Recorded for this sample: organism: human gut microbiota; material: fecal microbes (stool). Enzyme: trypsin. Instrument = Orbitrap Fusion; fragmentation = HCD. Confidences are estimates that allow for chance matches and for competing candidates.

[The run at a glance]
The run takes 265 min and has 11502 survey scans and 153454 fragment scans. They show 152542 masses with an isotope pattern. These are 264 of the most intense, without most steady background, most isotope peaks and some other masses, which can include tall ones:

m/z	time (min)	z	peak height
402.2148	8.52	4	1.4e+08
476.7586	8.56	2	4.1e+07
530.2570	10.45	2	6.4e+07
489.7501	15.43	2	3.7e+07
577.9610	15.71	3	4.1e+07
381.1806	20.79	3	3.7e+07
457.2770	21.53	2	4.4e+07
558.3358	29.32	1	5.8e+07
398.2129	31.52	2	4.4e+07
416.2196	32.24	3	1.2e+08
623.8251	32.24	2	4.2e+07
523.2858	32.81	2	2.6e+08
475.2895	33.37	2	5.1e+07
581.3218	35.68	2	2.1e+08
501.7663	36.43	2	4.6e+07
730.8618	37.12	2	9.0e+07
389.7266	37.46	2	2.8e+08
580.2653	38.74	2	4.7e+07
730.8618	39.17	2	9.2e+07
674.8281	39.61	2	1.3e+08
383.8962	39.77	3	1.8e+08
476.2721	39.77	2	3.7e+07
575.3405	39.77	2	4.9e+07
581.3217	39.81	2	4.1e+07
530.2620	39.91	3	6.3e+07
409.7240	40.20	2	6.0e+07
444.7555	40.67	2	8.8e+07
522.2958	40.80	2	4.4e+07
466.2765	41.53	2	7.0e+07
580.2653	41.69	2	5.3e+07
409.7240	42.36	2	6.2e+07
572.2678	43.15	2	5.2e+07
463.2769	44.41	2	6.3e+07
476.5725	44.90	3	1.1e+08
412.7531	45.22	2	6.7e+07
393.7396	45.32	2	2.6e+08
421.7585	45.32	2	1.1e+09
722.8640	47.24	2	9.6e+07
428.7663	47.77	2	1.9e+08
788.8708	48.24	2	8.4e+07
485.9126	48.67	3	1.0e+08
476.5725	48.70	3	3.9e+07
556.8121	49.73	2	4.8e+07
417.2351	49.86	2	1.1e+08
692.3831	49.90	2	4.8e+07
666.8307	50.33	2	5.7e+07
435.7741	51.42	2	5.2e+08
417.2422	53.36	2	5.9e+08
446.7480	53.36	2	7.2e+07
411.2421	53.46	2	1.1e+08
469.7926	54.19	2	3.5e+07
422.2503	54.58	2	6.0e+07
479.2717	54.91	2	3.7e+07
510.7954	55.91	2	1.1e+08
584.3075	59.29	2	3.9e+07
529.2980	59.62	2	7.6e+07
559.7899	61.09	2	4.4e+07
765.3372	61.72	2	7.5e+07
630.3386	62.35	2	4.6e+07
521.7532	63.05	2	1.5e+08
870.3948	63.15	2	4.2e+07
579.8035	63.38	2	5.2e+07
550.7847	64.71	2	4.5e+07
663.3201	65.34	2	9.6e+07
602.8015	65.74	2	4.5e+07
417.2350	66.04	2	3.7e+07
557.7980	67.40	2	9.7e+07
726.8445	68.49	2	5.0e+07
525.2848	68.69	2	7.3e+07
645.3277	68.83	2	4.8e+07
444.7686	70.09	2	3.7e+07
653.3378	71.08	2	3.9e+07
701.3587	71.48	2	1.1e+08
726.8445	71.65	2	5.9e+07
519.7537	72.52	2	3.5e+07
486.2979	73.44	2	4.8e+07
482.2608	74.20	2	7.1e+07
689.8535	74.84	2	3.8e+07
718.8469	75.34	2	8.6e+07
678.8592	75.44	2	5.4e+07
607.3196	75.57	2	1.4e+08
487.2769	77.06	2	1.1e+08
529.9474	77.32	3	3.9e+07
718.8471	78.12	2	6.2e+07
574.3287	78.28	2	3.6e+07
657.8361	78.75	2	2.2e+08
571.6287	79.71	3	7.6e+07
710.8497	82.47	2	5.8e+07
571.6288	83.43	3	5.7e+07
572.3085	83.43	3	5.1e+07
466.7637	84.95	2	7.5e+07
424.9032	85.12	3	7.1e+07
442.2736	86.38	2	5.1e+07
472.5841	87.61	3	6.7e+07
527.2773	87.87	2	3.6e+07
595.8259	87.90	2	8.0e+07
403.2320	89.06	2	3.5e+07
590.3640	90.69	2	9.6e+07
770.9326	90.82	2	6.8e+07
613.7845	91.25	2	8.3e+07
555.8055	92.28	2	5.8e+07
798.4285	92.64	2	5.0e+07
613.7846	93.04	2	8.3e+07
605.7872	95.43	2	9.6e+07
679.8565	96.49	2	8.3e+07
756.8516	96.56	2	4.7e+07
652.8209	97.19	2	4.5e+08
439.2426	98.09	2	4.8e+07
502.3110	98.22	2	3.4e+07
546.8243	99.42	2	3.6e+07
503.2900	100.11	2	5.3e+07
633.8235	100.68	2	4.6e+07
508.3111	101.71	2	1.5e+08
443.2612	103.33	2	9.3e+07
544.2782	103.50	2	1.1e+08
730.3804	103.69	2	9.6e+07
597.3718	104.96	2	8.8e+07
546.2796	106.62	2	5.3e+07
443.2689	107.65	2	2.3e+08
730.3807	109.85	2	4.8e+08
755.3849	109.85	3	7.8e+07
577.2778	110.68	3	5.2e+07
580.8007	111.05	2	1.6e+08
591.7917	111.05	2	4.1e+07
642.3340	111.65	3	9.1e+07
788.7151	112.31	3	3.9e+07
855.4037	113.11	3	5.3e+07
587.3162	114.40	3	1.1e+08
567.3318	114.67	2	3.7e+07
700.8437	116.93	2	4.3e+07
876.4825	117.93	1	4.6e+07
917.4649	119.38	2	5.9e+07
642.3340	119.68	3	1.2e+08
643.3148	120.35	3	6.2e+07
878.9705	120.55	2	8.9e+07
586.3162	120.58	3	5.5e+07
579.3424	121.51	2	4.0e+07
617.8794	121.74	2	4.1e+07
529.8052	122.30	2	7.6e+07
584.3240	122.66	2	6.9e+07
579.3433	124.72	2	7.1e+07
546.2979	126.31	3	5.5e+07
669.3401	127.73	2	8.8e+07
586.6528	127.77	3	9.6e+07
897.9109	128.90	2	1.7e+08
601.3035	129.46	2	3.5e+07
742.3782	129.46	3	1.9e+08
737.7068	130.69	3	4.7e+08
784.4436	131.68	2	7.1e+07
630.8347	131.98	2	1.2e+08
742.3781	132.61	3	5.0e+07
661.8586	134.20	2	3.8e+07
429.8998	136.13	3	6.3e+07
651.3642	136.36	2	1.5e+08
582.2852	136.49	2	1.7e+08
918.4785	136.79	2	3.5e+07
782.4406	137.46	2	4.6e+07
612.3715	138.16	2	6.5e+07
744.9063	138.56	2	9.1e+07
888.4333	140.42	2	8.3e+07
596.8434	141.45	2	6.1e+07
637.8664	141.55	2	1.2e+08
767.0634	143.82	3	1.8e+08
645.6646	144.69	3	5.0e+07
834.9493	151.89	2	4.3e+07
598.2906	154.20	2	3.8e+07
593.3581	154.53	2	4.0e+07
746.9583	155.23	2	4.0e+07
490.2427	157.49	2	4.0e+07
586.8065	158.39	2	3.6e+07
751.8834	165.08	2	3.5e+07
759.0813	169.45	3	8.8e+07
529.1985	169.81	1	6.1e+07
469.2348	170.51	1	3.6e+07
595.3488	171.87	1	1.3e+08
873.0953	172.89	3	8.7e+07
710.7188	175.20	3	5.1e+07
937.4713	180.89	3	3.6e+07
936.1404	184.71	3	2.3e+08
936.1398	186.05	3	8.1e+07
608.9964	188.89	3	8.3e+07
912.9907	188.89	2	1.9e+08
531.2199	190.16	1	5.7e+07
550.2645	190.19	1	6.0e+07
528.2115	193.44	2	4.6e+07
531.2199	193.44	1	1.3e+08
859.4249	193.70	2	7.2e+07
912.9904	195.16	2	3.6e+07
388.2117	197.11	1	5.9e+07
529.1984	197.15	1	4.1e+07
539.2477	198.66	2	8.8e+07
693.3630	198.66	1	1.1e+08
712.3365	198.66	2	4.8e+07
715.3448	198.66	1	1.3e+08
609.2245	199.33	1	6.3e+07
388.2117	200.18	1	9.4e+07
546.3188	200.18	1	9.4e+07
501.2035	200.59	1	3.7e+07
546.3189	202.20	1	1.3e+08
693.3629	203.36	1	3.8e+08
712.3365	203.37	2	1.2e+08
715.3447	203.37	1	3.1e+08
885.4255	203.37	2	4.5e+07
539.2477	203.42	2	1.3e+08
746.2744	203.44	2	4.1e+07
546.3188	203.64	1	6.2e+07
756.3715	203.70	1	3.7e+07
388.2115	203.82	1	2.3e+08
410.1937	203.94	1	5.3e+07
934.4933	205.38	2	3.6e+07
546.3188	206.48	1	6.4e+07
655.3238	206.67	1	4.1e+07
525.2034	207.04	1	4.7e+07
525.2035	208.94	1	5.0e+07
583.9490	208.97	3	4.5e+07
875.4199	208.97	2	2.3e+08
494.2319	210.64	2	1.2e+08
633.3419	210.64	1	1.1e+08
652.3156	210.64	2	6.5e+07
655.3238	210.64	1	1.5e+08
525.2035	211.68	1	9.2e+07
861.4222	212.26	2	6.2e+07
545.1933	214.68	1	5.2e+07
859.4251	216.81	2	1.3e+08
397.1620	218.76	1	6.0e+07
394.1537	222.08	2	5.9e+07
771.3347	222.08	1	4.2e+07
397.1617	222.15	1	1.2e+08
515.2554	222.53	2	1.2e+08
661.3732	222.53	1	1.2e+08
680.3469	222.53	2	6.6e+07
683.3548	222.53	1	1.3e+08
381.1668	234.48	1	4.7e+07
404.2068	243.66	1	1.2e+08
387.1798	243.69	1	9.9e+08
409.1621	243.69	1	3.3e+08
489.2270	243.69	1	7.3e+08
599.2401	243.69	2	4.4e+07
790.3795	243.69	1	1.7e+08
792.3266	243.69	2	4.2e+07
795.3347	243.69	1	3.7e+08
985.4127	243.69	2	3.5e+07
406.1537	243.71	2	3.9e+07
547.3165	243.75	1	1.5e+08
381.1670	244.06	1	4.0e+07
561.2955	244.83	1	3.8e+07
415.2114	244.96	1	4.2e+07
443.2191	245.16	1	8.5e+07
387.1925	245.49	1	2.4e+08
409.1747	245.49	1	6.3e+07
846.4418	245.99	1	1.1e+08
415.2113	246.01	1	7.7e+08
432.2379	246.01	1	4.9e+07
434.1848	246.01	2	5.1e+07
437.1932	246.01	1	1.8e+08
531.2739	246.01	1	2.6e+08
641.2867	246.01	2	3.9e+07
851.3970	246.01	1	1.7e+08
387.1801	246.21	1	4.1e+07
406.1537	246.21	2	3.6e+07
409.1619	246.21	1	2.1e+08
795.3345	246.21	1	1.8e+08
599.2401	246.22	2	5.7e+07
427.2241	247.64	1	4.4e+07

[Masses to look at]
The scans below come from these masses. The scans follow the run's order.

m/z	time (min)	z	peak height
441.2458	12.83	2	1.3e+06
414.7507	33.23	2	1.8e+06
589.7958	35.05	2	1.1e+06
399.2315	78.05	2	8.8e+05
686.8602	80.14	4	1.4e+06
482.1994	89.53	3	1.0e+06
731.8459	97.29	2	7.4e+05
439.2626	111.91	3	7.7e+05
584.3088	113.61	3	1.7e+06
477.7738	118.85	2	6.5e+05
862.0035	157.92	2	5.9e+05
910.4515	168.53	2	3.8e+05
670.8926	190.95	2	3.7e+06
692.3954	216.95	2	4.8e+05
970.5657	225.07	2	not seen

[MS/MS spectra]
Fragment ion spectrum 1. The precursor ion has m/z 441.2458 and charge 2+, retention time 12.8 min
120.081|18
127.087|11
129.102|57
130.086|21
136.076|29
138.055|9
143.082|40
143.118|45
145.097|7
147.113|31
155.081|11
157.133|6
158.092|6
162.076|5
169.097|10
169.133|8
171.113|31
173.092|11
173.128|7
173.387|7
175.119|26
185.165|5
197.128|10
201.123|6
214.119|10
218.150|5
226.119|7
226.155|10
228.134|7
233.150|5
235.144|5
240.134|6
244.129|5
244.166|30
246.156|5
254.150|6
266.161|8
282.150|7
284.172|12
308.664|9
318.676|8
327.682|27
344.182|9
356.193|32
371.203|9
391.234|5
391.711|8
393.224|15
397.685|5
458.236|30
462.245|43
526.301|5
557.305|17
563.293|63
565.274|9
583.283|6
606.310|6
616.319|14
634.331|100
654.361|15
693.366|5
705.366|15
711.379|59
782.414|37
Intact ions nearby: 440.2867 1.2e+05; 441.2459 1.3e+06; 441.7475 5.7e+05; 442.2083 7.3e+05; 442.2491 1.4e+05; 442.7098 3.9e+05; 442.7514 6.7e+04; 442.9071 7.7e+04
Fragment ions:
mz,ion
147.113,y1 +K
284.172,y2 +H
371.203,y3 +S
458.236,y4 +S
557.305,y5 +V
654.361,y6 +P
327.682,y6 2+
711.379,y7 +G
356.193,y7 2+
782.414,y8 +A
391.711,y8 2+
171.113,b2 +VA
228.134,b3 +G
129.102,y1-H2O
130.086,y1-NH3
266.161,y2-H2O
318.676,y6-H2O 2+
693.366,y7-H2O
143.118,a2
226.119,internal AGP
254.150,internal GPV
What it could be:
1) VAGPVSSHK: 0.99

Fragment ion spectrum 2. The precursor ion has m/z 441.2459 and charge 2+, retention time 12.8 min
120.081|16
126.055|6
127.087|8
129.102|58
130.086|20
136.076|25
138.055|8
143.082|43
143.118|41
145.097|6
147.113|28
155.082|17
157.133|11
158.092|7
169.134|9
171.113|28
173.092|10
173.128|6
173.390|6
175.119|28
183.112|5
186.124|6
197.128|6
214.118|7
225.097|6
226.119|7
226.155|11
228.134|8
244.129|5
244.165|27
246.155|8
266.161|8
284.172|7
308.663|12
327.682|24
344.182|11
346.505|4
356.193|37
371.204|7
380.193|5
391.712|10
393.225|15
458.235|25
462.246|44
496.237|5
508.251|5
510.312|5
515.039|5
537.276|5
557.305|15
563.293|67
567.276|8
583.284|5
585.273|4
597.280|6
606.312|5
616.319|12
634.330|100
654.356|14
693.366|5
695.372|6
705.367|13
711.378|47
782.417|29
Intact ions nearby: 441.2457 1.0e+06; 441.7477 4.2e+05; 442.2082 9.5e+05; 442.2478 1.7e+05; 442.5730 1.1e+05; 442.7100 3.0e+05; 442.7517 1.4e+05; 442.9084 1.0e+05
The same precursor as scan 1 and at about the same time. Recurring here: scan 1's y4, y5, y6, y6 2+, y7, y7 2+, y8 and y8 2+.
Fragment ions:
mz,ion
147.113,y1 +K
284.172,y2 +H
371.204,y3 +S
458.235,y4 +S
557.305,y5 +V
654.356,y6 +P
327.682,y6 2+
711.378,y7 +G
356.193,y7 2+
782.417,y8 +A
391.712,y8 2+
171.113,b2 +VA
228.134,b3 +G
129.102,y1-H2O
130.086,y1-NH3
266.161,y2-H2O
693.366,y7-H2O
143.118,a2
226.119,internal AGP
508.251,internal PVSSH
What it could be:
1) VAGPVSSHK: 0.99

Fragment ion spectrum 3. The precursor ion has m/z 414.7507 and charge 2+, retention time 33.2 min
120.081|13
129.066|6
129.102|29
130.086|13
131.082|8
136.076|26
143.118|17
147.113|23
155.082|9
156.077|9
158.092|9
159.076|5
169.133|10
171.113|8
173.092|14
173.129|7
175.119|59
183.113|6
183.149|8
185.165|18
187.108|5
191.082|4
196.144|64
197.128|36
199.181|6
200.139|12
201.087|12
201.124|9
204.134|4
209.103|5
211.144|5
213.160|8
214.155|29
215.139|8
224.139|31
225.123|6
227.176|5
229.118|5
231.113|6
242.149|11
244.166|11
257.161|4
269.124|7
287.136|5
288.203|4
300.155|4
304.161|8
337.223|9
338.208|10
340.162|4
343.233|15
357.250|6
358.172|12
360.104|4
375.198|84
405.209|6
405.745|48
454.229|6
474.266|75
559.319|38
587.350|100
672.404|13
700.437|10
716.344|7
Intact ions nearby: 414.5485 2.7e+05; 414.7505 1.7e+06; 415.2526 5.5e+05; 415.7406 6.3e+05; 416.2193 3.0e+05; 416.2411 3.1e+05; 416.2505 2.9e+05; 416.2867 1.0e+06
Fragment ions: no assignments
What it could be: not identified

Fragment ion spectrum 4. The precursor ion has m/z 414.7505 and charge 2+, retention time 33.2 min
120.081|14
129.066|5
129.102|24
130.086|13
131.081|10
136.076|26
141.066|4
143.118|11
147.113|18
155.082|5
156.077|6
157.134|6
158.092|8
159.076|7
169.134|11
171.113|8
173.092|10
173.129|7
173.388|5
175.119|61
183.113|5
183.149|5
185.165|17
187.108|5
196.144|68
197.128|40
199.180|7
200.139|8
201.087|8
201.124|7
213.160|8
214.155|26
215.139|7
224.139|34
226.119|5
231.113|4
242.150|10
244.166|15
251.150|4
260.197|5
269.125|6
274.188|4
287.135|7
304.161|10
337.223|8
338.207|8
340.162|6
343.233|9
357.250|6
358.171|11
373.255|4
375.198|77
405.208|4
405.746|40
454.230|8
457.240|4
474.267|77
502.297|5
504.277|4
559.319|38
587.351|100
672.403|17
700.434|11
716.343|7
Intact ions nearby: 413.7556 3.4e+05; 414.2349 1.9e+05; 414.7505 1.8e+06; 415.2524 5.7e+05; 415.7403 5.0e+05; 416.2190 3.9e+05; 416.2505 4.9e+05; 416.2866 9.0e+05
Fragment ions: no assignments
What it could be: no confident match

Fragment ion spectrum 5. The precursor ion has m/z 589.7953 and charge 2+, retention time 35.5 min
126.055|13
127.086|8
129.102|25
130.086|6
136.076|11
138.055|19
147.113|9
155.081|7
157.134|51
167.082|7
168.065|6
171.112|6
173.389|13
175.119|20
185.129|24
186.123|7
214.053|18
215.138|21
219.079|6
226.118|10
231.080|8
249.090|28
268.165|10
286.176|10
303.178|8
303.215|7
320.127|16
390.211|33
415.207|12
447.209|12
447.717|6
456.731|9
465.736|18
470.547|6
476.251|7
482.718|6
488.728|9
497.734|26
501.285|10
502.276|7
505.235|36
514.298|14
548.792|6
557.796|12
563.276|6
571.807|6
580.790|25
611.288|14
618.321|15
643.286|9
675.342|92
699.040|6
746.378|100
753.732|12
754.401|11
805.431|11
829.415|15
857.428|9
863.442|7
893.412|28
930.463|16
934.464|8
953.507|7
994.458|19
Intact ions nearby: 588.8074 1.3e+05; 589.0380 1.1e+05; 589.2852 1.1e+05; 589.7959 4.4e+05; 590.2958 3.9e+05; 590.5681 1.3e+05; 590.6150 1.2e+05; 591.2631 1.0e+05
Fragment ions:
mz,ion
175.119,y1 +R
303.178,y2 +Q
390.211,y3 +S
505.235,y4 +D
618.321,y5 +L
675.342,y6 +G
746.378,y7 +A
893.412,y8 +M(ox)
447.209,y8 2+
994.458,y9 +T
497.734,y9 2+
185.129,b2 +AL
286.176,b3 +T
829.415,y8-CH4SO
930.463,y9-CH4SO
465.736,y9-CH4SO 2+
488.728,y9-H2O 2+
268.165,b3-H2O
157.134,a2
557.796,prec-CH4SO 2+
580.790,prec-H2O 2+
171.112,internal GL
215.138,internal LT
219.079,internal M(ox)A
231.080,internal TM(ox)-H2O
249.090,internal TM(ox)
320.127,internal TM(ox)A
What it could be:
1) ALTM(ox)AGLDSQR: 0.99

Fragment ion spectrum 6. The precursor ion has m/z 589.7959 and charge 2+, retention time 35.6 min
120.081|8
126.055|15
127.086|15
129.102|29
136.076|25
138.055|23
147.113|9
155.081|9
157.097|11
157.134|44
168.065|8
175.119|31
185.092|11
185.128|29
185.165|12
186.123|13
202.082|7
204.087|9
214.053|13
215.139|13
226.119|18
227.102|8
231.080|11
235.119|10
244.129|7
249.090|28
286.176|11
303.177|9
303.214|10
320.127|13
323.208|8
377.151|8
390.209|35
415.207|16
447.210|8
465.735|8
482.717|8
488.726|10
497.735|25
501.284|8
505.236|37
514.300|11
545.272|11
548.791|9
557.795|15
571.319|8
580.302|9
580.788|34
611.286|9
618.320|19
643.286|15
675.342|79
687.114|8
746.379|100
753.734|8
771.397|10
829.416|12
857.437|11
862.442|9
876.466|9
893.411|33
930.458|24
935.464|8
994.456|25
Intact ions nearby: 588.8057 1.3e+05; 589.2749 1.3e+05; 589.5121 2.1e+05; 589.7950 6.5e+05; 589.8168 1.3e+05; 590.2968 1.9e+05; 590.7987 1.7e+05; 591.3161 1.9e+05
Same precursor as scan 5 and at about the same time. Recurring here: that scan's y4, y5, y6, y7, y8, y8 2+, y9 and y9 2+.
Fragment ions:
mz,ion
175.119,y1 +R
303.177,y2 +Q
390.209,y3 +S
505.236,y4 +D
618.320,y5 +L
675.342,y6 +G
746.379,y7 +A
893.411,y8 +M(ox)
447.210,y8 2+
994.456,y9 +T
497.735,y9 2+
185.128,b2 +AL
286.176,b3 +T
829.416,y8-CH4SO
930.458,y9-CH4SO
465.735,y9-CH4SO 2+
488.726,y9-H2O 2+
545.272,y10-H2O 2+
157.134,a2
557.795,prec-CH4SO 2+
580.788,prec-H2O 2+
215.139,internal LT
231.080,internal TM(ox)-H2O
249.090,internal TM(ox)
320.127,internal TM(ox)A
377.151,internal TM(ox)AG
What it could be:
1) ALTM(ox)AGLDSQR: 0.99

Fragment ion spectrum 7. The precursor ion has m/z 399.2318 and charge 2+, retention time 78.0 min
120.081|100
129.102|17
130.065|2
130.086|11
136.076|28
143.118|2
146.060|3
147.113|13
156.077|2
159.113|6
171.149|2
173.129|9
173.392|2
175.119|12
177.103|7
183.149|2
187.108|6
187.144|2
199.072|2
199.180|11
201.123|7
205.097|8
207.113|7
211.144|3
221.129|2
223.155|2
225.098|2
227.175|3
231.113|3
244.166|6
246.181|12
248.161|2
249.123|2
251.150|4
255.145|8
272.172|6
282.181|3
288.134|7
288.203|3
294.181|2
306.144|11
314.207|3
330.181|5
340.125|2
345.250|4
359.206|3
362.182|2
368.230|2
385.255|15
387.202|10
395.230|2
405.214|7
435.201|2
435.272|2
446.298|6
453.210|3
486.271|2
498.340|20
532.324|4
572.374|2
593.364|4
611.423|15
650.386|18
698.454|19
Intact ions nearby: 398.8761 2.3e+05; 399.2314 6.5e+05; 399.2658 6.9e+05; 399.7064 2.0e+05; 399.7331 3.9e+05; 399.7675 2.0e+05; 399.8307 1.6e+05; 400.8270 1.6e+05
Fragment ions:
mz,ion
147.113,y1 +K
246.181,y2 +V
345.250,y3 +V
446.298,y4 +T
593.364,y5 +F
650.386,y6 +G
205.097,b2 +FG
453.210,b4 +FT
129.102,y1-H2O
130.086,y1-NH3
435.201,b4-H2O
177.103,a2
288.134,internal GFT-H2O
306.144,internal GFT
405.214,internal GFTV
120.081,imm. F
What it could be:
1) FGFTVVK: 0.99

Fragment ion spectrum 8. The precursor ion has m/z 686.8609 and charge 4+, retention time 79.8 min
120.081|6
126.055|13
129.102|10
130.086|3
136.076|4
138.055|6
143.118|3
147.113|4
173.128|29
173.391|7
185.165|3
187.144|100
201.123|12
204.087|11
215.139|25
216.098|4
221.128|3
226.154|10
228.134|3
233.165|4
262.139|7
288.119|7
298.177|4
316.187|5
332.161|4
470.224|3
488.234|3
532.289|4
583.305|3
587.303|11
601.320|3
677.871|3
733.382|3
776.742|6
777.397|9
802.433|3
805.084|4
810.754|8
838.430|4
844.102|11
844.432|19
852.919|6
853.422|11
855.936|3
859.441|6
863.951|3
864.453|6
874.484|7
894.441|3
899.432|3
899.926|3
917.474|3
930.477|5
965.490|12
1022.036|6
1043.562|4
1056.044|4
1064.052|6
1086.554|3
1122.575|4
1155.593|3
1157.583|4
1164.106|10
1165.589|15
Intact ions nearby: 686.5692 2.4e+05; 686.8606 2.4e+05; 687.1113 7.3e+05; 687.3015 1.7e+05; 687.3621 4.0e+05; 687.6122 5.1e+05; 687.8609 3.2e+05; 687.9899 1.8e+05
Fragment ions:
mz,ion
147.113,y1 +K
262.139,y2 +D
587.303,y5 +PVE
802.433,y7 +SK
852.919,y14 2+
965.490,y16 2+ +PK
1022.036,y17 2+ +L
1086.554,y18 2+ +E
1165.589,y20 2+ +SA
777.397,y20 3+
844.102,y22 3+ +TV
215.139,b2 +TI
316.187,b3 +T
129.102,y1-H2O
130.086,y1-NH3
298.177,b3-H2O
187.144,a2
173.128,internal TV-CO
201.123,internal TV
226.154,internal PK
288.119,internal SAE
844.432,y22 3+ M+1
853.422,y14 2+ M+1
What it could be:
1) TITVSAELPKPSISSN(hexnac)NSKPVEDK: 0.15
2) TITVSAELPKPSISSNN(hexnac)SKPVEDK: 0.15
The fragments leave the site open.

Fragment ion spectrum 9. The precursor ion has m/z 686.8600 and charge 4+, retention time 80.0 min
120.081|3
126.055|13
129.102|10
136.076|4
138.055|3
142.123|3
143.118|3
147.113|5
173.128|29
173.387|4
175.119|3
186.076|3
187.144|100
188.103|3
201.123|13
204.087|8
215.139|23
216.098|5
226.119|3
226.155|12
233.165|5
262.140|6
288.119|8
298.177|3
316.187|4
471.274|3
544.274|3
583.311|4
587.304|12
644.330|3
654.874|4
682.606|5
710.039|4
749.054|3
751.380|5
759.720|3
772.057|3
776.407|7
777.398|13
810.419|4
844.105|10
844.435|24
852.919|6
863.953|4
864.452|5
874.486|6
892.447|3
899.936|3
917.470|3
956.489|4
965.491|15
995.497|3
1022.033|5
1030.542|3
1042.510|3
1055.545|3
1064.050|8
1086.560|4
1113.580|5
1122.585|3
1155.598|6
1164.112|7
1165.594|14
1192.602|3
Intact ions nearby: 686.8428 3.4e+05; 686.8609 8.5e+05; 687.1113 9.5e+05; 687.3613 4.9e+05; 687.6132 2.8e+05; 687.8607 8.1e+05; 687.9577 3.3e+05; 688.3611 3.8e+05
Fragment ions:
mz,ion
147.113,y1 +K
262.140,y2 +D
587.304,y5 +PVE
852.919,y14 2+
965.491,y16 2+ +PK
1022.033,y17 2+ +L
1086.560,y18 2+ +E
1165.594,y20 2+ +SA
777.398,y20 3+
810.419,y21 3+ +V
844.105,y22 3+ +T
215.139,b2 +TI
316.187,b3 +T
129.102,y1-H2O
956.489,y16-H2O 2+
298.177,b3-H2O
187.144,a2
682.606,prec-NH3 4+
173.128,internal TV-CO
201.123,internal TV
226.155,internal PK
288.119,internal SAE
844.435,y22 3+ M+1
What it could be:
1) TITVSAELPKPSISSNN(hexnac)SKPVEDK: 0.15
2) TITVSAELPKPSISSN(hexnac)NSKPVEDK: 0.10
The fragments leave the site open.

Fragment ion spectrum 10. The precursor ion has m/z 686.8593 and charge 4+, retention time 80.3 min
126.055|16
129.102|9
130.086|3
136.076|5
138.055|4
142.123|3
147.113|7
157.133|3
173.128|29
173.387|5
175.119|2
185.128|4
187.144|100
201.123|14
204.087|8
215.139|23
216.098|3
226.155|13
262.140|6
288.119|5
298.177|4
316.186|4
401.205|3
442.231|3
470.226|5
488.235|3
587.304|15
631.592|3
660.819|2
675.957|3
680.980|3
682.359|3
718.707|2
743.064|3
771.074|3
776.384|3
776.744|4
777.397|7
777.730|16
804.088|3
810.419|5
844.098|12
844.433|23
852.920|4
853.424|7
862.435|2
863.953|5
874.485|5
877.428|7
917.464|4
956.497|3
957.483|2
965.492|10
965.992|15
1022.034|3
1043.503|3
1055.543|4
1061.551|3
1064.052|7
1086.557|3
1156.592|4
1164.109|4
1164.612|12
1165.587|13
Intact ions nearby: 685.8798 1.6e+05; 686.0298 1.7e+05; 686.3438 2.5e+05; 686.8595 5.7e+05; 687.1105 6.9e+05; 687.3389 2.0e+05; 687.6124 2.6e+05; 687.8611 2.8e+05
Fragment ions:
mz,ion
147.113,y1 +K
262.140,y2 +D
587.304,y5 +PVE
660.819,y10 2+
852.920,y14 2+
965.492,y16 2+ +PK
1022.034,y17 2+ +L
1086.557,y18 2+ +E
1165.587,y20 2+ +SA
777.397,y20 3+
810.419,y21 3+ +V
844.098,y22 3+ +T
215.139,b2 +TI
316.186,b3 +T
129.102,y1-H2O
130.086,y1-NH3
1156.592,y20-H2O 2+
298.177,b3-H2O
187.144,a2
682.359,prec-H2O 4+
173.128,internal TV-CO
201.123,internal TV
226.155,internal PK
288.119,internal SAE
401.205,internal SAEL
777.730,y20 3+ M+1
844.433,y22 3+ M+1
853.424,y14 2+ M+1
965.992,y16 2+ M+1
What it could be:
1) TITVSAELPKPSISSNN(hexnac)SKPVEDK: 0.15
2) TITVSAELPKPSISSN(hexnac)NSKPVEDK: 0.15
3) TITVSAELPKPSISSNNS(hexnac)KPVEDK: 0.05
The fragments leave the site open.

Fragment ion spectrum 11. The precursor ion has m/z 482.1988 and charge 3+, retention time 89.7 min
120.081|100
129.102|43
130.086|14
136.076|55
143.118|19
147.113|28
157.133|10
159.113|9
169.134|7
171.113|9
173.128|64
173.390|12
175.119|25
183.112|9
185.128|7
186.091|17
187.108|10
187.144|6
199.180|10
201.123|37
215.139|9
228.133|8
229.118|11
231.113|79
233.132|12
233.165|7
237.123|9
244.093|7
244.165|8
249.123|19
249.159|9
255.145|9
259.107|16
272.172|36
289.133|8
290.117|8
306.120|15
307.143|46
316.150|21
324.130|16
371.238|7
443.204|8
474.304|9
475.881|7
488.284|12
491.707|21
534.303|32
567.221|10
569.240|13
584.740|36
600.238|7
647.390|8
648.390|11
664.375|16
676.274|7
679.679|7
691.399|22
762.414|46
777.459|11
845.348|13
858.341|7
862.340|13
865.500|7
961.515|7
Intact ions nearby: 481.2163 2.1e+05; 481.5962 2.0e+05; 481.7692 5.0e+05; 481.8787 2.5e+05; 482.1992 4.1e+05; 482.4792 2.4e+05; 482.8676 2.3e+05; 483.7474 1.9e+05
Fragment ions:
mz,ion
147.113,y1 +K
307.143,y2 +C(cam)
569.240,y4 +FD
845.348,y6 +FE
491.707,y7 2+ +H
584.740,y9 2+ +GE
600.238,b5
129.102,y1-H2O
130.086,y1-NH3
289.133,y2-H2O
290.117,y2-NH3
259.107,b2-H2O
858.341,b7-H2O
249.123,a2
306.120,internal GEH-H2O
324.130,internal GEH
120.081,imm. F
What it could be:
1) EFGEHFEFDC(cam)K: 0.95

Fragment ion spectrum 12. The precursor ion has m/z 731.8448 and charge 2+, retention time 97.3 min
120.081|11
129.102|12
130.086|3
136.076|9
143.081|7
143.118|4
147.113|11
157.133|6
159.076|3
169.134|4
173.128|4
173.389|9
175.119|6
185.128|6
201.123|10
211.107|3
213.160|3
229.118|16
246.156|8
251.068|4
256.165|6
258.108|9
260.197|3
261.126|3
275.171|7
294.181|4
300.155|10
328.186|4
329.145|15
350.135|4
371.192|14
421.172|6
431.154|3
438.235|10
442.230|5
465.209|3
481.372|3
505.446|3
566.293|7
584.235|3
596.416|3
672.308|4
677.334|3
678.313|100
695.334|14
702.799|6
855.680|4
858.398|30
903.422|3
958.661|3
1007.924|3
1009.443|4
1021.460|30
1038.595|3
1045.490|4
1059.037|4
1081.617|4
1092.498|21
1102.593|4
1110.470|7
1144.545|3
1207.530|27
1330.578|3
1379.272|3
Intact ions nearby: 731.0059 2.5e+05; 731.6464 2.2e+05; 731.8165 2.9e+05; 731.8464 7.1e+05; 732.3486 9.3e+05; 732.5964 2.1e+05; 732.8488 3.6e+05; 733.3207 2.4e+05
Fragment ions:
mz,ion
147.113,y1 +K
275.171,y3 +GA
438.235,y4 +Y
566.293,y5 +Q
695.334,y6 +E
858.398,y7 +Y
1021.460,y8 +Y
1092.498,y9 +A
1207.530,y10 +D
143.081,b2 +AA
256.165,b3 +I
371.192,b4 +D
442.230,b5 +A
129.102,y1-H2O
130.086,y1-NH3
201.123,y2-NH3
678.313,y6-NH3
157.133,internal AI-CO
185.128,internal AI
229.118,internal ID
258.108,internal EQ
300.155,internal AID
350.135,internal DAY
421.172,internal YEQ
584.235,internal YYEQ
136.076,imm. Y
What it could be:
1) AAIDAYYEQYGAK: 0.99

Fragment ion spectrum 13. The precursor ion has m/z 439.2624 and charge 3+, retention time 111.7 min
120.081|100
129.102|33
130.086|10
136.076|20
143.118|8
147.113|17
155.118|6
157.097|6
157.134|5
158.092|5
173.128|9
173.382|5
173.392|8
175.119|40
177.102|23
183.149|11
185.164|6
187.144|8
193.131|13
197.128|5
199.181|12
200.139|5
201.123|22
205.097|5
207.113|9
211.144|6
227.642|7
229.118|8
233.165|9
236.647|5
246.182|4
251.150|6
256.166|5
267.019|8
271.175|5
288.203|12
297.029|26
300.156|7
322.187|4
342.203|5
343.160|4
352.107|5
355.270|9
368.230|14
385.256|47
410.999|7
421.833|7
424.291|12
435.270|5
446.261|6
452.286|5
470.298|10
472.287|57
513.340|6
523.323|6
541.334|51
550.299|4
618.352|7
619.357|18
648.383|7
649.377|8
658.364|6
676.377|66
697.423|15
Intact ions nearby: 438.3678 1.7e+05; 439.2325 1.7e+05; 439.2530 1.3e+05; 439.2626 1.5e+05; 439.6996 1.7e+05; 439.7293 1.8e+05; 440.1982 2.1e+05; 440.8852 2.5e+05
Fragment ions:
mz,ion
175.119,y1 +R
288.203,y2 +L
385.256,y3 +P
193.131,y3 2+
472.287,y4 +S
236.647,y4 2+
619.357,y5 +F
676.377,y6 +G
355.270,b3 +KLI
470.298,b4 +D
541.334,b5 +A
697.423,b7 +VG
158.092,y1-NH3
368.230,y3-NH3
227.642,y4-H2O 2+
658.364,y6-H2O
452.286,b4-H2O
523.323,b5-H2O
513.340,a5
129.102,internal VG-CO
157.097,internal VG
177.102,internal GF-CO
183.149,internal PL-CO
201.123,internal ID-CO
205.097,internal GF
211.144,internal PL
229.118,internal ID
300.156,internal IDA
342.203,internal LID
343.160,internal DAVG
120.081,imm. F
What it could be:
1) KLIDAVGFSPLR: 0.99

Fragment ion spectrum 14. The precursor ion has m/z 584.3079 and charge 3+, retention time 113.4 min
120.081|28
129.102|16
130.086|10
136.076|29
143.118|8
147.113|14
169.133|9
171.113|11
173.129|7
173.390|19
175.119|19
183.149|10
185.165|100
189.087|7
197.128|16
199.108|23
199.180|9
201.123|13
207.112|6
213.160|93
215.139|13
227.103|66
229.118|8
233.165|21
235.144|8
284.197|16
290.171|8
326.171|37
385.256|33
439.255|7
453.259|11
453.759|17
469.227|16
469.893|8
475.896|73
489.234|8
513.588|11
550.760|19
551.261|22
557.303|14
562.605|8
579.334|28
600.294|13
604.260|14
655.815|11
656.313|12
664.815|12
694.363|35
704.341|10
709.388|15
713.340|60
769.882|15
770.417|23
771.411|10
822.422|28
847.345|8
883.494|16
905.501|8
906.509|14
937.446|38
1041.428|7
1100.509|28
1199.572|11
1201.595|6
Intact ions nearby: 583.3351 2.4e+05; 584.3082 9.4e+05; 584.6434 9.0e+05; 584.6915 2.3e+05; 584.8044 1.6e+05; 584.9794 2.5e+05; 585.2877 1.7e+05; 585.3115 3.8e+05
Fragment ions:
mz,ion
175.119,y1 +R
385.256,y3 +PL
579.334,y5 +GH
290.171,y5 2+
694.363,y6 +D
822.422,y7 +Q
937.446,y8 +D
469.227,y8 2+
1100.509,y9 +Y
550.760,y9 2+
1199.572,y10 +V
600.294,y10 2+
664.815,y11 2+ +E
713.340,y12 2+ +P
475.896,y12 3+
769.882,y13 2+ +L
513.588,y13 3+
213.160,b2 +LV
655.815,y11-H2O 2+
704.341,y12-H2O 2+
185.165,a2
199.108,internal PE-CO
201.123,internal EV-CO
227.103,internal PE
229.118,internal EV
326.171,internal PEV
439.255,internal VLPE
489.234,internal PEVY
604.260,internal PEVYD
136.076,imm. Y
551.261,y9 2+ M+1
656.313,y11-H2O 2+ M+1
What it could be:
1) LVLPEVYDQDGHPLR: 0.99

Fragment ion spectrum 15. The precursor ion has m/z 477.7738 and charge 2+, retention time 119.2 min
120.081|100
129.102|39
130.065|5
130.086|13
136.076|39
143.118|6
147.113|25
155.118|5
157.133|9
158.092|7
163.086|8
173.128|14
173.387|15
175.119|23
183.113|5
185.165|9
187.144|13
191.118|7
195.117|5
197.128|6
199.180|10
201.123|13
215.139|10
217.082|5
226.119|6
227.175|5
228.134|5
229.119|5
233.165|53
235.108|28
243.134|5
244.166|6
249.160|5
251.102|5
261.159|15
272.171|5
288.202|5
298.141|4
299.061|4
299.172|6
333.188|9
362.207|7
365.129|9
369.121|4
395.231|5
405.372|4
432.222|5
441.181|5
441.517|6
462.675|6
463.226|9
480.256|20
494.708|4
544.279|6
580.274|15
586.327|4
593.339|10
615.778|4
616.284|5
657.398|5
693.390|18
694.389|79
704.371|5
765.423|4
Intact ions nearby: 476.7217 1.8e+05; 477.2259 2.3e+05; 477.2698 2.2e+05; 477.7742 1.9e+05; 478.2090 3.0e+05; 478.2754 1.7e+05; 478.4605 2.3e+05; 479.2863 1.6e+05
Fragment ions:
mz,ion
175.119,y1 +R
333.188,y3 +GT
480.256,y4 +F
593.339,y5 +I
694.389,y6 +T
261.159,b2 +FI
362.207,b3 +T
158.092,y1-NH3
463.226,y4-NH3
395.231,y7-H2O 2+
233.165,a2
187.144,internal IT-CO
197.128,internal IT-H2O
215.139,internal IT
120.081,imm. F
What it could be:
1) FITIFGTR: 0.75

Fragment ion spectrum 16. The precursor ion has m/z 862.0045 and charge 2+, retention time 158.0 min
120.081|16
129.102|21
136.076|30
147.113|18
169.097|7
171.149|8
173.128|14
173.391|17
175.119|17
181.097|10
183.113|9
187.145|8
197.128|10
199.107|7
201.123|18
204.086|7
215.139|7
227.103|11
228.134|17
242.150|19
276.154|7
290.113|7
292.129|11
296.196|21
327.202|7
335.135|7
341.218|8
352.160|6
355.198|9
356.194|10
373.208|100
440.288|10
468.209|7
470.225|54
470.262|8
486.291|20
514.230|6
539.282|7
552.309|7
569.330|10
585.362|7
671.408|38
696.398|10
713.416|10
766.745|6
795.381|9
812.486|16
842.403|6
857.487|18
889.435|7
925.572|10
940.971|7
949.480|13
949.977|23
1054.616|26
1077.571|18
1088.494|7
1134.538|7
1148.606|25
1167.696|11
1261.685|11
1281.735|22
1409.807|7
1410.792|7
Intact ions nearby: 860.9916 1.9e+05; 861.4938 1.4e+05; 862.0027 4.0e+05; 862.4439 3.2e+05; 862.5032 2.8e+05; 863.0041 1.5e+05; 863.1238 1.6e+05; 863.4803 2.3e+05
Fragment ions:
mz,ion
147.113,y1 +K
276.154,y2 +E
373.208,y3 +P
486.291,y4 +I
585.362,y5 +V
713.416,y6 +Q
812.486,y7 +V
925.572,y8 +I
1054.616,y9 +E
1167.696,y10 +L
1281.735,y11 +N
1409.807,y12 +Q
201.123,b2 +VT
129.102,y1-H2O
355.198,y3-H2O
696.398,y6-NH3
183.113,b2-H2O
296.196,b3-H2O
539.282,b5-NH3
173.128,a2
327.202,internal VQV
341.218,internal IVQ
356.194,internal IQN
440.288,internal IVQV
470.262,internal NLEI
What it could be:
1) VTIQNLEIVQVIPEK: 0.99

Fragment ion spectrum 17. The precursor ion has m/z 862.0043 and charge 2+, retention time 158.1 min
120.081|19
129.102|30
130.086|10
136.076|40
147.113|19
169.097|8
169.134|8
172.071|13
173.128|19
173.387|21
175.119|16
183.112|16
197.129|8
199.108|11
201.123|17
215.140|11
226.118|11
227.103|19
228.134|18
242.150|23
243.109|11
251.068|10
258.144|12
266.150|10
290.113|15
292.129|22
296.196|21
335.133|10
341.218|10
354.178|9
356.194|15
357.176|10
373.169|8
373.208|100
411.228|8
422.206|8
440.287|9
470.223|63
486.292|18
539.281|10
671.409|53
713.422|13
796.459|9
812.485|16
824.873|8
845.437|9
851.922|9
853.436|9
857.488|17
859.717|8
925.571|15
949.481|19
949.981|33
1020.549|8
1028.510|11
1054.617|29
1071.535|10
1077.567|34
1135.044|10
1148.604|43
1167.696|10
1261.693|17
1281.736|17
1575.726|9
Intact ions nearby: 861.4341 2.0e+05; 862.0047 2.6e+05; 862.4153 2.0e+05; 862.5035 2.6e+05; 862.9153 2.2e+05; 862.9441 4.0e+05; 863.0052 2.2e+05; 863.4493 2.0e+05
Same precursor as scan 16 and at about the same time. The peaks in common include that scan's y3, y4, y6, y7, y8, y9, y10 and y11.
Fragment ions:
mz,ion
147.113,y1 +K
373.208,y3 +PE
486.292,y4 +I
713.422,y6 +QV
812.485,y7 +V
925.571,y8 +I
1054.617,y9 +E
1167.696,y10 +L
1281.736,y11 +N
201.123,b2 +VT
129.102,y1-H2O
130.086,y1-NH3
258.144,y2-H2O
183.112,b2-H2O
296.196,b3-H2O
539.281,b5-NH3
173.128,a2
341.218,internal IVQ
356.194,internal IQN
357.176,internal NLE
440.287,internal IVQV
What it could be:
1) VTIQNLEIVQVIPEK: 0.99

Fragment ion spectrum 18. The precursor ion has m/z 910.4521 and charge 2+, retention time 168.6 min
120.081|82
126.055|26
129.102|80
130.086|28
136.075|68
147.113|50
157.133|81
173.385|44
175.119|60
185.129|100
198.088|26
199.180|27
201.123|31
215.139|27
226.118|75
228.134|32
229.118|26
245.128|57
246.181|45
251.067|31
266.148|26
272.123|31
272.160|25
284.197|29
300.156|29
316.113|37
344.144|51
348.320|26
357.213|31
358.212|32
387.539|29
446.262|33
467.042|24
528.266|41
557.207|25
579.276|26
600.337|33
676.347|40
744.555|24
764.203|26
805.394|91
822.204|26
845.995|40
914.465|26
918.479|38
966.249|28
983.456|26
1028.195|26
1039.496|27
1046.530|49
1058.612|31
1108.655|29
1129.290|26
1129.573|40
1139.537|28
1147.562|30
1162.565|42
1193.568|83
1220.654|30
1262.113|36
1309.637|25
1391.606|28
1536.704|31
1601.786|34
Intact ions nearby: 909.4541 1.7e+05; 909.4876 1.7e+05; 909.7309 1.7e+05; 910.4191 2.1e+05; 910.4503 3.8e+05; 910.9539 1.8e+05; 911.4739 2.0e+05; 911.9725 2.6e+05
Fragment ions:
mz,ion
147.113,y1 +K
246.181,y2 +V
446.262,y4 +AE
676.347,y6 +TE
805.394,y7 +E
918.479,y8 +L
1046.530,y9 +Q
1193.568,y10 +M(ox)
1536.704,y13 +DEV
185.129,b2 +AL
284.197,b3 +V
528.266,b5 +DE
129.102,y1-H2O
130.086,y1-NH3
357.213,y3-H2O
1129.573,y10-CH4SO
157.133,a2
300.156,internal AEV
344.144,internal VDE
What it could be:
1) ALVDEVM(ox)QLETEAEVK: 0.99

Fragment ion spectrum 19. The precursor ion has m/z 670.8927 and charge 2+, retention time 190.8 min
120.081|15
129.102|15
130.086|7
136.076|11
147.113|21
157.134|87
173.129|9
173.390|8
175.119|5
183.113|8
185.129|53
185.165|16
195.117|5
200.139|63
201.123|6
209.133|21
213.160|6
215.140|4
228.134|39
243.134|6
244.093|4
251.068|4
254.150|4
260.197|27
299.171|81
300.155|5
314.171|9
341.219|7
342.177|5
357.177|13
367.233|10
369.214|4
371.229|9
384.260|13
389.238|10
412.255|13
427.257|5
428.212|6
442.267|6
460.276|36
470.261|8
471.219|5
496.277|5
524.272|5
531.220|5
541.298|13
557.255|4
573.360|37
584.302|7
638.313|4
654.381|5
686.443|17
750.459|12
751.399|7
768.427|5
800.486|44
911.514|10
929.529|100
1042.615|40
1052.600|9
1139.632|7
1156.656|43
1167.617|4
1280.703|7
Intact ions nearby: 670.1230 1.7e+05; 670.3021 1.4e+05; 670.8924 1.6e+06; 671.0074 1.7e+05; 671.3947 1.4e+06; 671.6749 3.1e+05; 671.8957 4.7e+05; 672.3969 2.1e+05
Fragment ions:
mz,ion
147.113,y1 +K
260.197,y2 +I
389.238,y3 +E
460.276,y4 +A
573.360,y5 +I
686.443,y6 +I
800.486,y7 +N
929.529,y8 +E
1042.615,y9 +I
1156.656,y10 +N
185.129,b2 +AL
299.171,b3 +N
412.255,b4 +I
541.298,b5 +E
768.427,b7 +NI
129.102,y1-H2O
130.086,y1-NH3
371.229,y3-H2O
442.267,y4-H2O
911.514,y8-H2O
1139.632,y10-NH3
524.272,b5-NH3
638.313,b6-NH3
751.399,b7-NH3
157.134,a2
384.260,a4
200.139,internal LN-CO
215.140,internal IE-CO
228.134,internal LN
243.134,internal IE
244.093,internal EN
314.171,internal IAE
341.219,internal LNI
357.177,internal NIE
427.257,internal IIAE
470.261,internal LNIE
471.219,internal NIEN
What it could be:
1) ALNIENIIAEIK: 0.99

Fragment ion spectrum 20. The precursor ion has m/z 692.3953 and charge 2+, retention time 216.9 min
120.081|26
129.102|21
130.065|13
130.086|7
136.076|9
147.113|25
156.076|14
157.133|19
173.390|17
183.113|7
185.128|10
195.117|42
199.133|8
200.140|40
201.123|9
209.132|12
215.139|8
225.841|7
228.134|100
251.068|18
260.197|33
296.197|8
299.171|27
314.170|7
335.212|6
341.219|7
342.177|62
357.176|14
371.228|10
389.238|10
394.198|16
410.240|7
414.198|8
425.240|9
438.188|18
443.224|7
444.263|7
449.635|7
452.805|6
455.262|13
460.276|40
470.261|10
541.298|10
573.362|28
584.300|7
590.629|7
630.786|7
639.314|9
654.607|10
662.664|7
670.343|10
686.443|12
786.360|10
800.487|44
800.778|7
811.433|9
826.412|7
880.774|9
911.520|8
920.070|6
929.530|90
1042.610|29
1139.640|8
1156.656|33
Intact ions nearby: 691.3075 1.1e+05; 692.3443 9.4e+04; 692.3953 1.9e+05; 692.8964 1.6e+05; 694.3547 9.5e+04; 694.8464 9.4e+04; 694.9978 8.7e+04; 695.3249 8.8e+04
Compared with scan 19, the neutral mass is about 43.01 Da heavier. Recurring here: scan 19's y3, y4, y5, y6, y7, y8, y9 and y10. Moved by the same mass: scan 19's b2 to 228.134, b3 to 342.177, b4 to 455.262, b5 to 584.300, b7 to 811.433.
Fragment ions:
mz,ion
147.113,y1 +K
260.197,y2 +I
389.238,y3 +E
460.276,y4 +A
573.362,y5 +I
686.443,y6 +I
800.487,y7 +N
929.530,y8 +E
1042.610,y9 +I
1156.656,y10 +N
228.134,b2 +(carb)-AL
342.177,b3 +N
455.262,b4 +I
584.300,b5 +E
811.433,b7 +NI
129.102,y1-H2O
130.086,y1-NH3
371.228,y3-H2O
335.212,y6-NH3 2+
911.520,y8-H2O
1139.640,y10-NH3
200.140,a2
157.133,internal IA-CO
185.128,internal IA
314.170,internal IAE
341.219,internal LNI
357.176,internal NIE
470.261,internal LNIE
What it could be:
1) (carb)-ALNIENIIAEIK: 0.85

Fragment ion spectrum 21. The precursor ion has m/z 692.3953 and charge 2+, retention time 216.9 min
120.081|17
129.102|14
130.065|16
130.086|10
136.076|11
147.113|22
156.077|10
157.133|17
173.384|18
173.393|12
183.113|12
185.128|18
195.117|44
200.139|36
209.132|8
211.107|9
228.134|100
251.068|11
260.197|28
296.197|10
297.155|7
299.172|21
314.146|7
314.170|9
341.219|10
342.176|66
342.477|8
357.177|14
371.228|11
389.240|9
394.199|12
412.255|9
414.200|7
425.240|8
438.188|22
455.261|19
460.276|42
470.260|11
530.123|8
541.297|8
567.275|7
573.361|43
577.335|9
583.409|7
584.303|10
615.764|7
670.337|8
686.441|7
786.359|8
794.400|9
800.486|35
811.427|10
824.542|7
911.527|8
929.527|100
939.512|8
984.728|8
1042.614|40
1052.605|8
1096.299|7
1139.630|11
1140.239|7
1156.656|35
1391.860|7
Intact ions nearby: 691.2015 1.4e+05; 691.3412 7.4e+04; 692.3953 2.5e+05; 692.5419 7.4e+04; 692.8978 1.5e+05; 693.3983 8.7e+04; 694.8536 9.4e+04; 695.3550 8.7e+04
Same precursor as scan 20 and at about the same time. Recurring here: scan 20's y3, y4, y5, y6, y7, y8, y9 and y10.
Fragment ions:
mz,ion
147.113,y1 +K
260.197,y2 +I
389.240,y3 +E
460.276,y4 +A
573.361,y5 +I
686.441,y6 +I
800.486,y7 +N
929.527,y8 +E
1042.614,y9 +I
1156.656,y10 +N
228.134,b2 +(carb)-AL
342.176,b3 +N
455.261,b4 +I
584.303,b5 +E
811.427,b7 +NI
129.102,y1-H2O
130.086,y1-NH3
371.228,y3-H2O
911.527,y8-H2O
1139.630,y10-NH3
567.275,b5-NH3
794.400,b7-NH3
200.139,a2
157.133,internal IA-CO
185.128,internal IA
314.170,internal IAE
341.219,internal LNI
357.177,internal NIE
412.255,internal NIIA
470.260,internal LNIE
What it could be:
1) (carb)-ALNIENIIAEIK: 0.75

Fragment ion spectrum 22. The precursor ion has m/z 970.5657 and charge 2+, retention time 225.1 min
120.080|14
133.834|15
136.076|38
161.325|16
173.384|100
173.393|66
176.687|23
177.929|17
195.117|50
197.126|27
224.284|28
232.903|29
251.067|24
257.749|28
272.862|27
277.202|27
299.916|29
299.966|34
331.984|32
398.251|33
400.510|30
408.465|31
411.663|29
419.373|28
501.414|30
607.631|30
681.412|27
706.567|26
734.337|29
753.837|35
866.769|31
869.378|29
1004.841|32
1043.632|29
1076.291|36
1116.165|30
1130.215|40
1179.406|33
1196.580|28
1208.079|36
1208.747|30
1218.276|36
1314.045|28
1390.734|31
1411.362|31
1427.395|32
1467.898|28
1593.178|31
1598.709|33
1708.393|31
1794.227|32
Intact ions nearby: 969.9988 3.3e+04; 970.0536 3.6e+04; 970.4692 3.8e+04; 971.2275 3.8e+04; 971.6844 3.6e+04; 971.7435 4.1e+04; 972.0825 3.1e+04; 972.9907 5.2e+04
Fragment ions: no assignments
What it could be: no reliable match

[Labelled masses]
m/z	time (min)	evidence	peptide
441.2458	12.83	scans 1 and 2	VAGPVSSHK
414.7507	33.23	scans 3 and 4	unknown
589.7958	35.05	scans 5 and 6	ALTM(ox)AGLDSQR
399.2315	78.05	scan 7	FGFTVVK
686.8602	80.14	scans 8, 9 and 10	TITVSAELPKPSISSNN(hexnac)SKPVEDK (only a guess)
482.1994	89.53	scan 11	EFGEHFEFDC(cam)K
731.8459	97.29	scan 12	AAIDAYYEQYGAK
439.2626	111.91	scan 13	KLIDAVGFSPLR
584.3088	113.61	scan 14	LVLPEVYDQDGHPLR
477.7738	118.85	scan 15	FITIFGTR (uncertain)
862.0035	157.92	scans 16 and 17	VTIQNLEIVQVIPEK
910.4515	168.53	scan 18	ALVDEVM(ox)QLETEAEVK
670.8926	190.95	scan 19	ALNIENIIAEIK
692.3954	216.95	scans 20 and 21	(carb)-ALNIENIIAEIK
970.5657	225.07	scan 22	unknown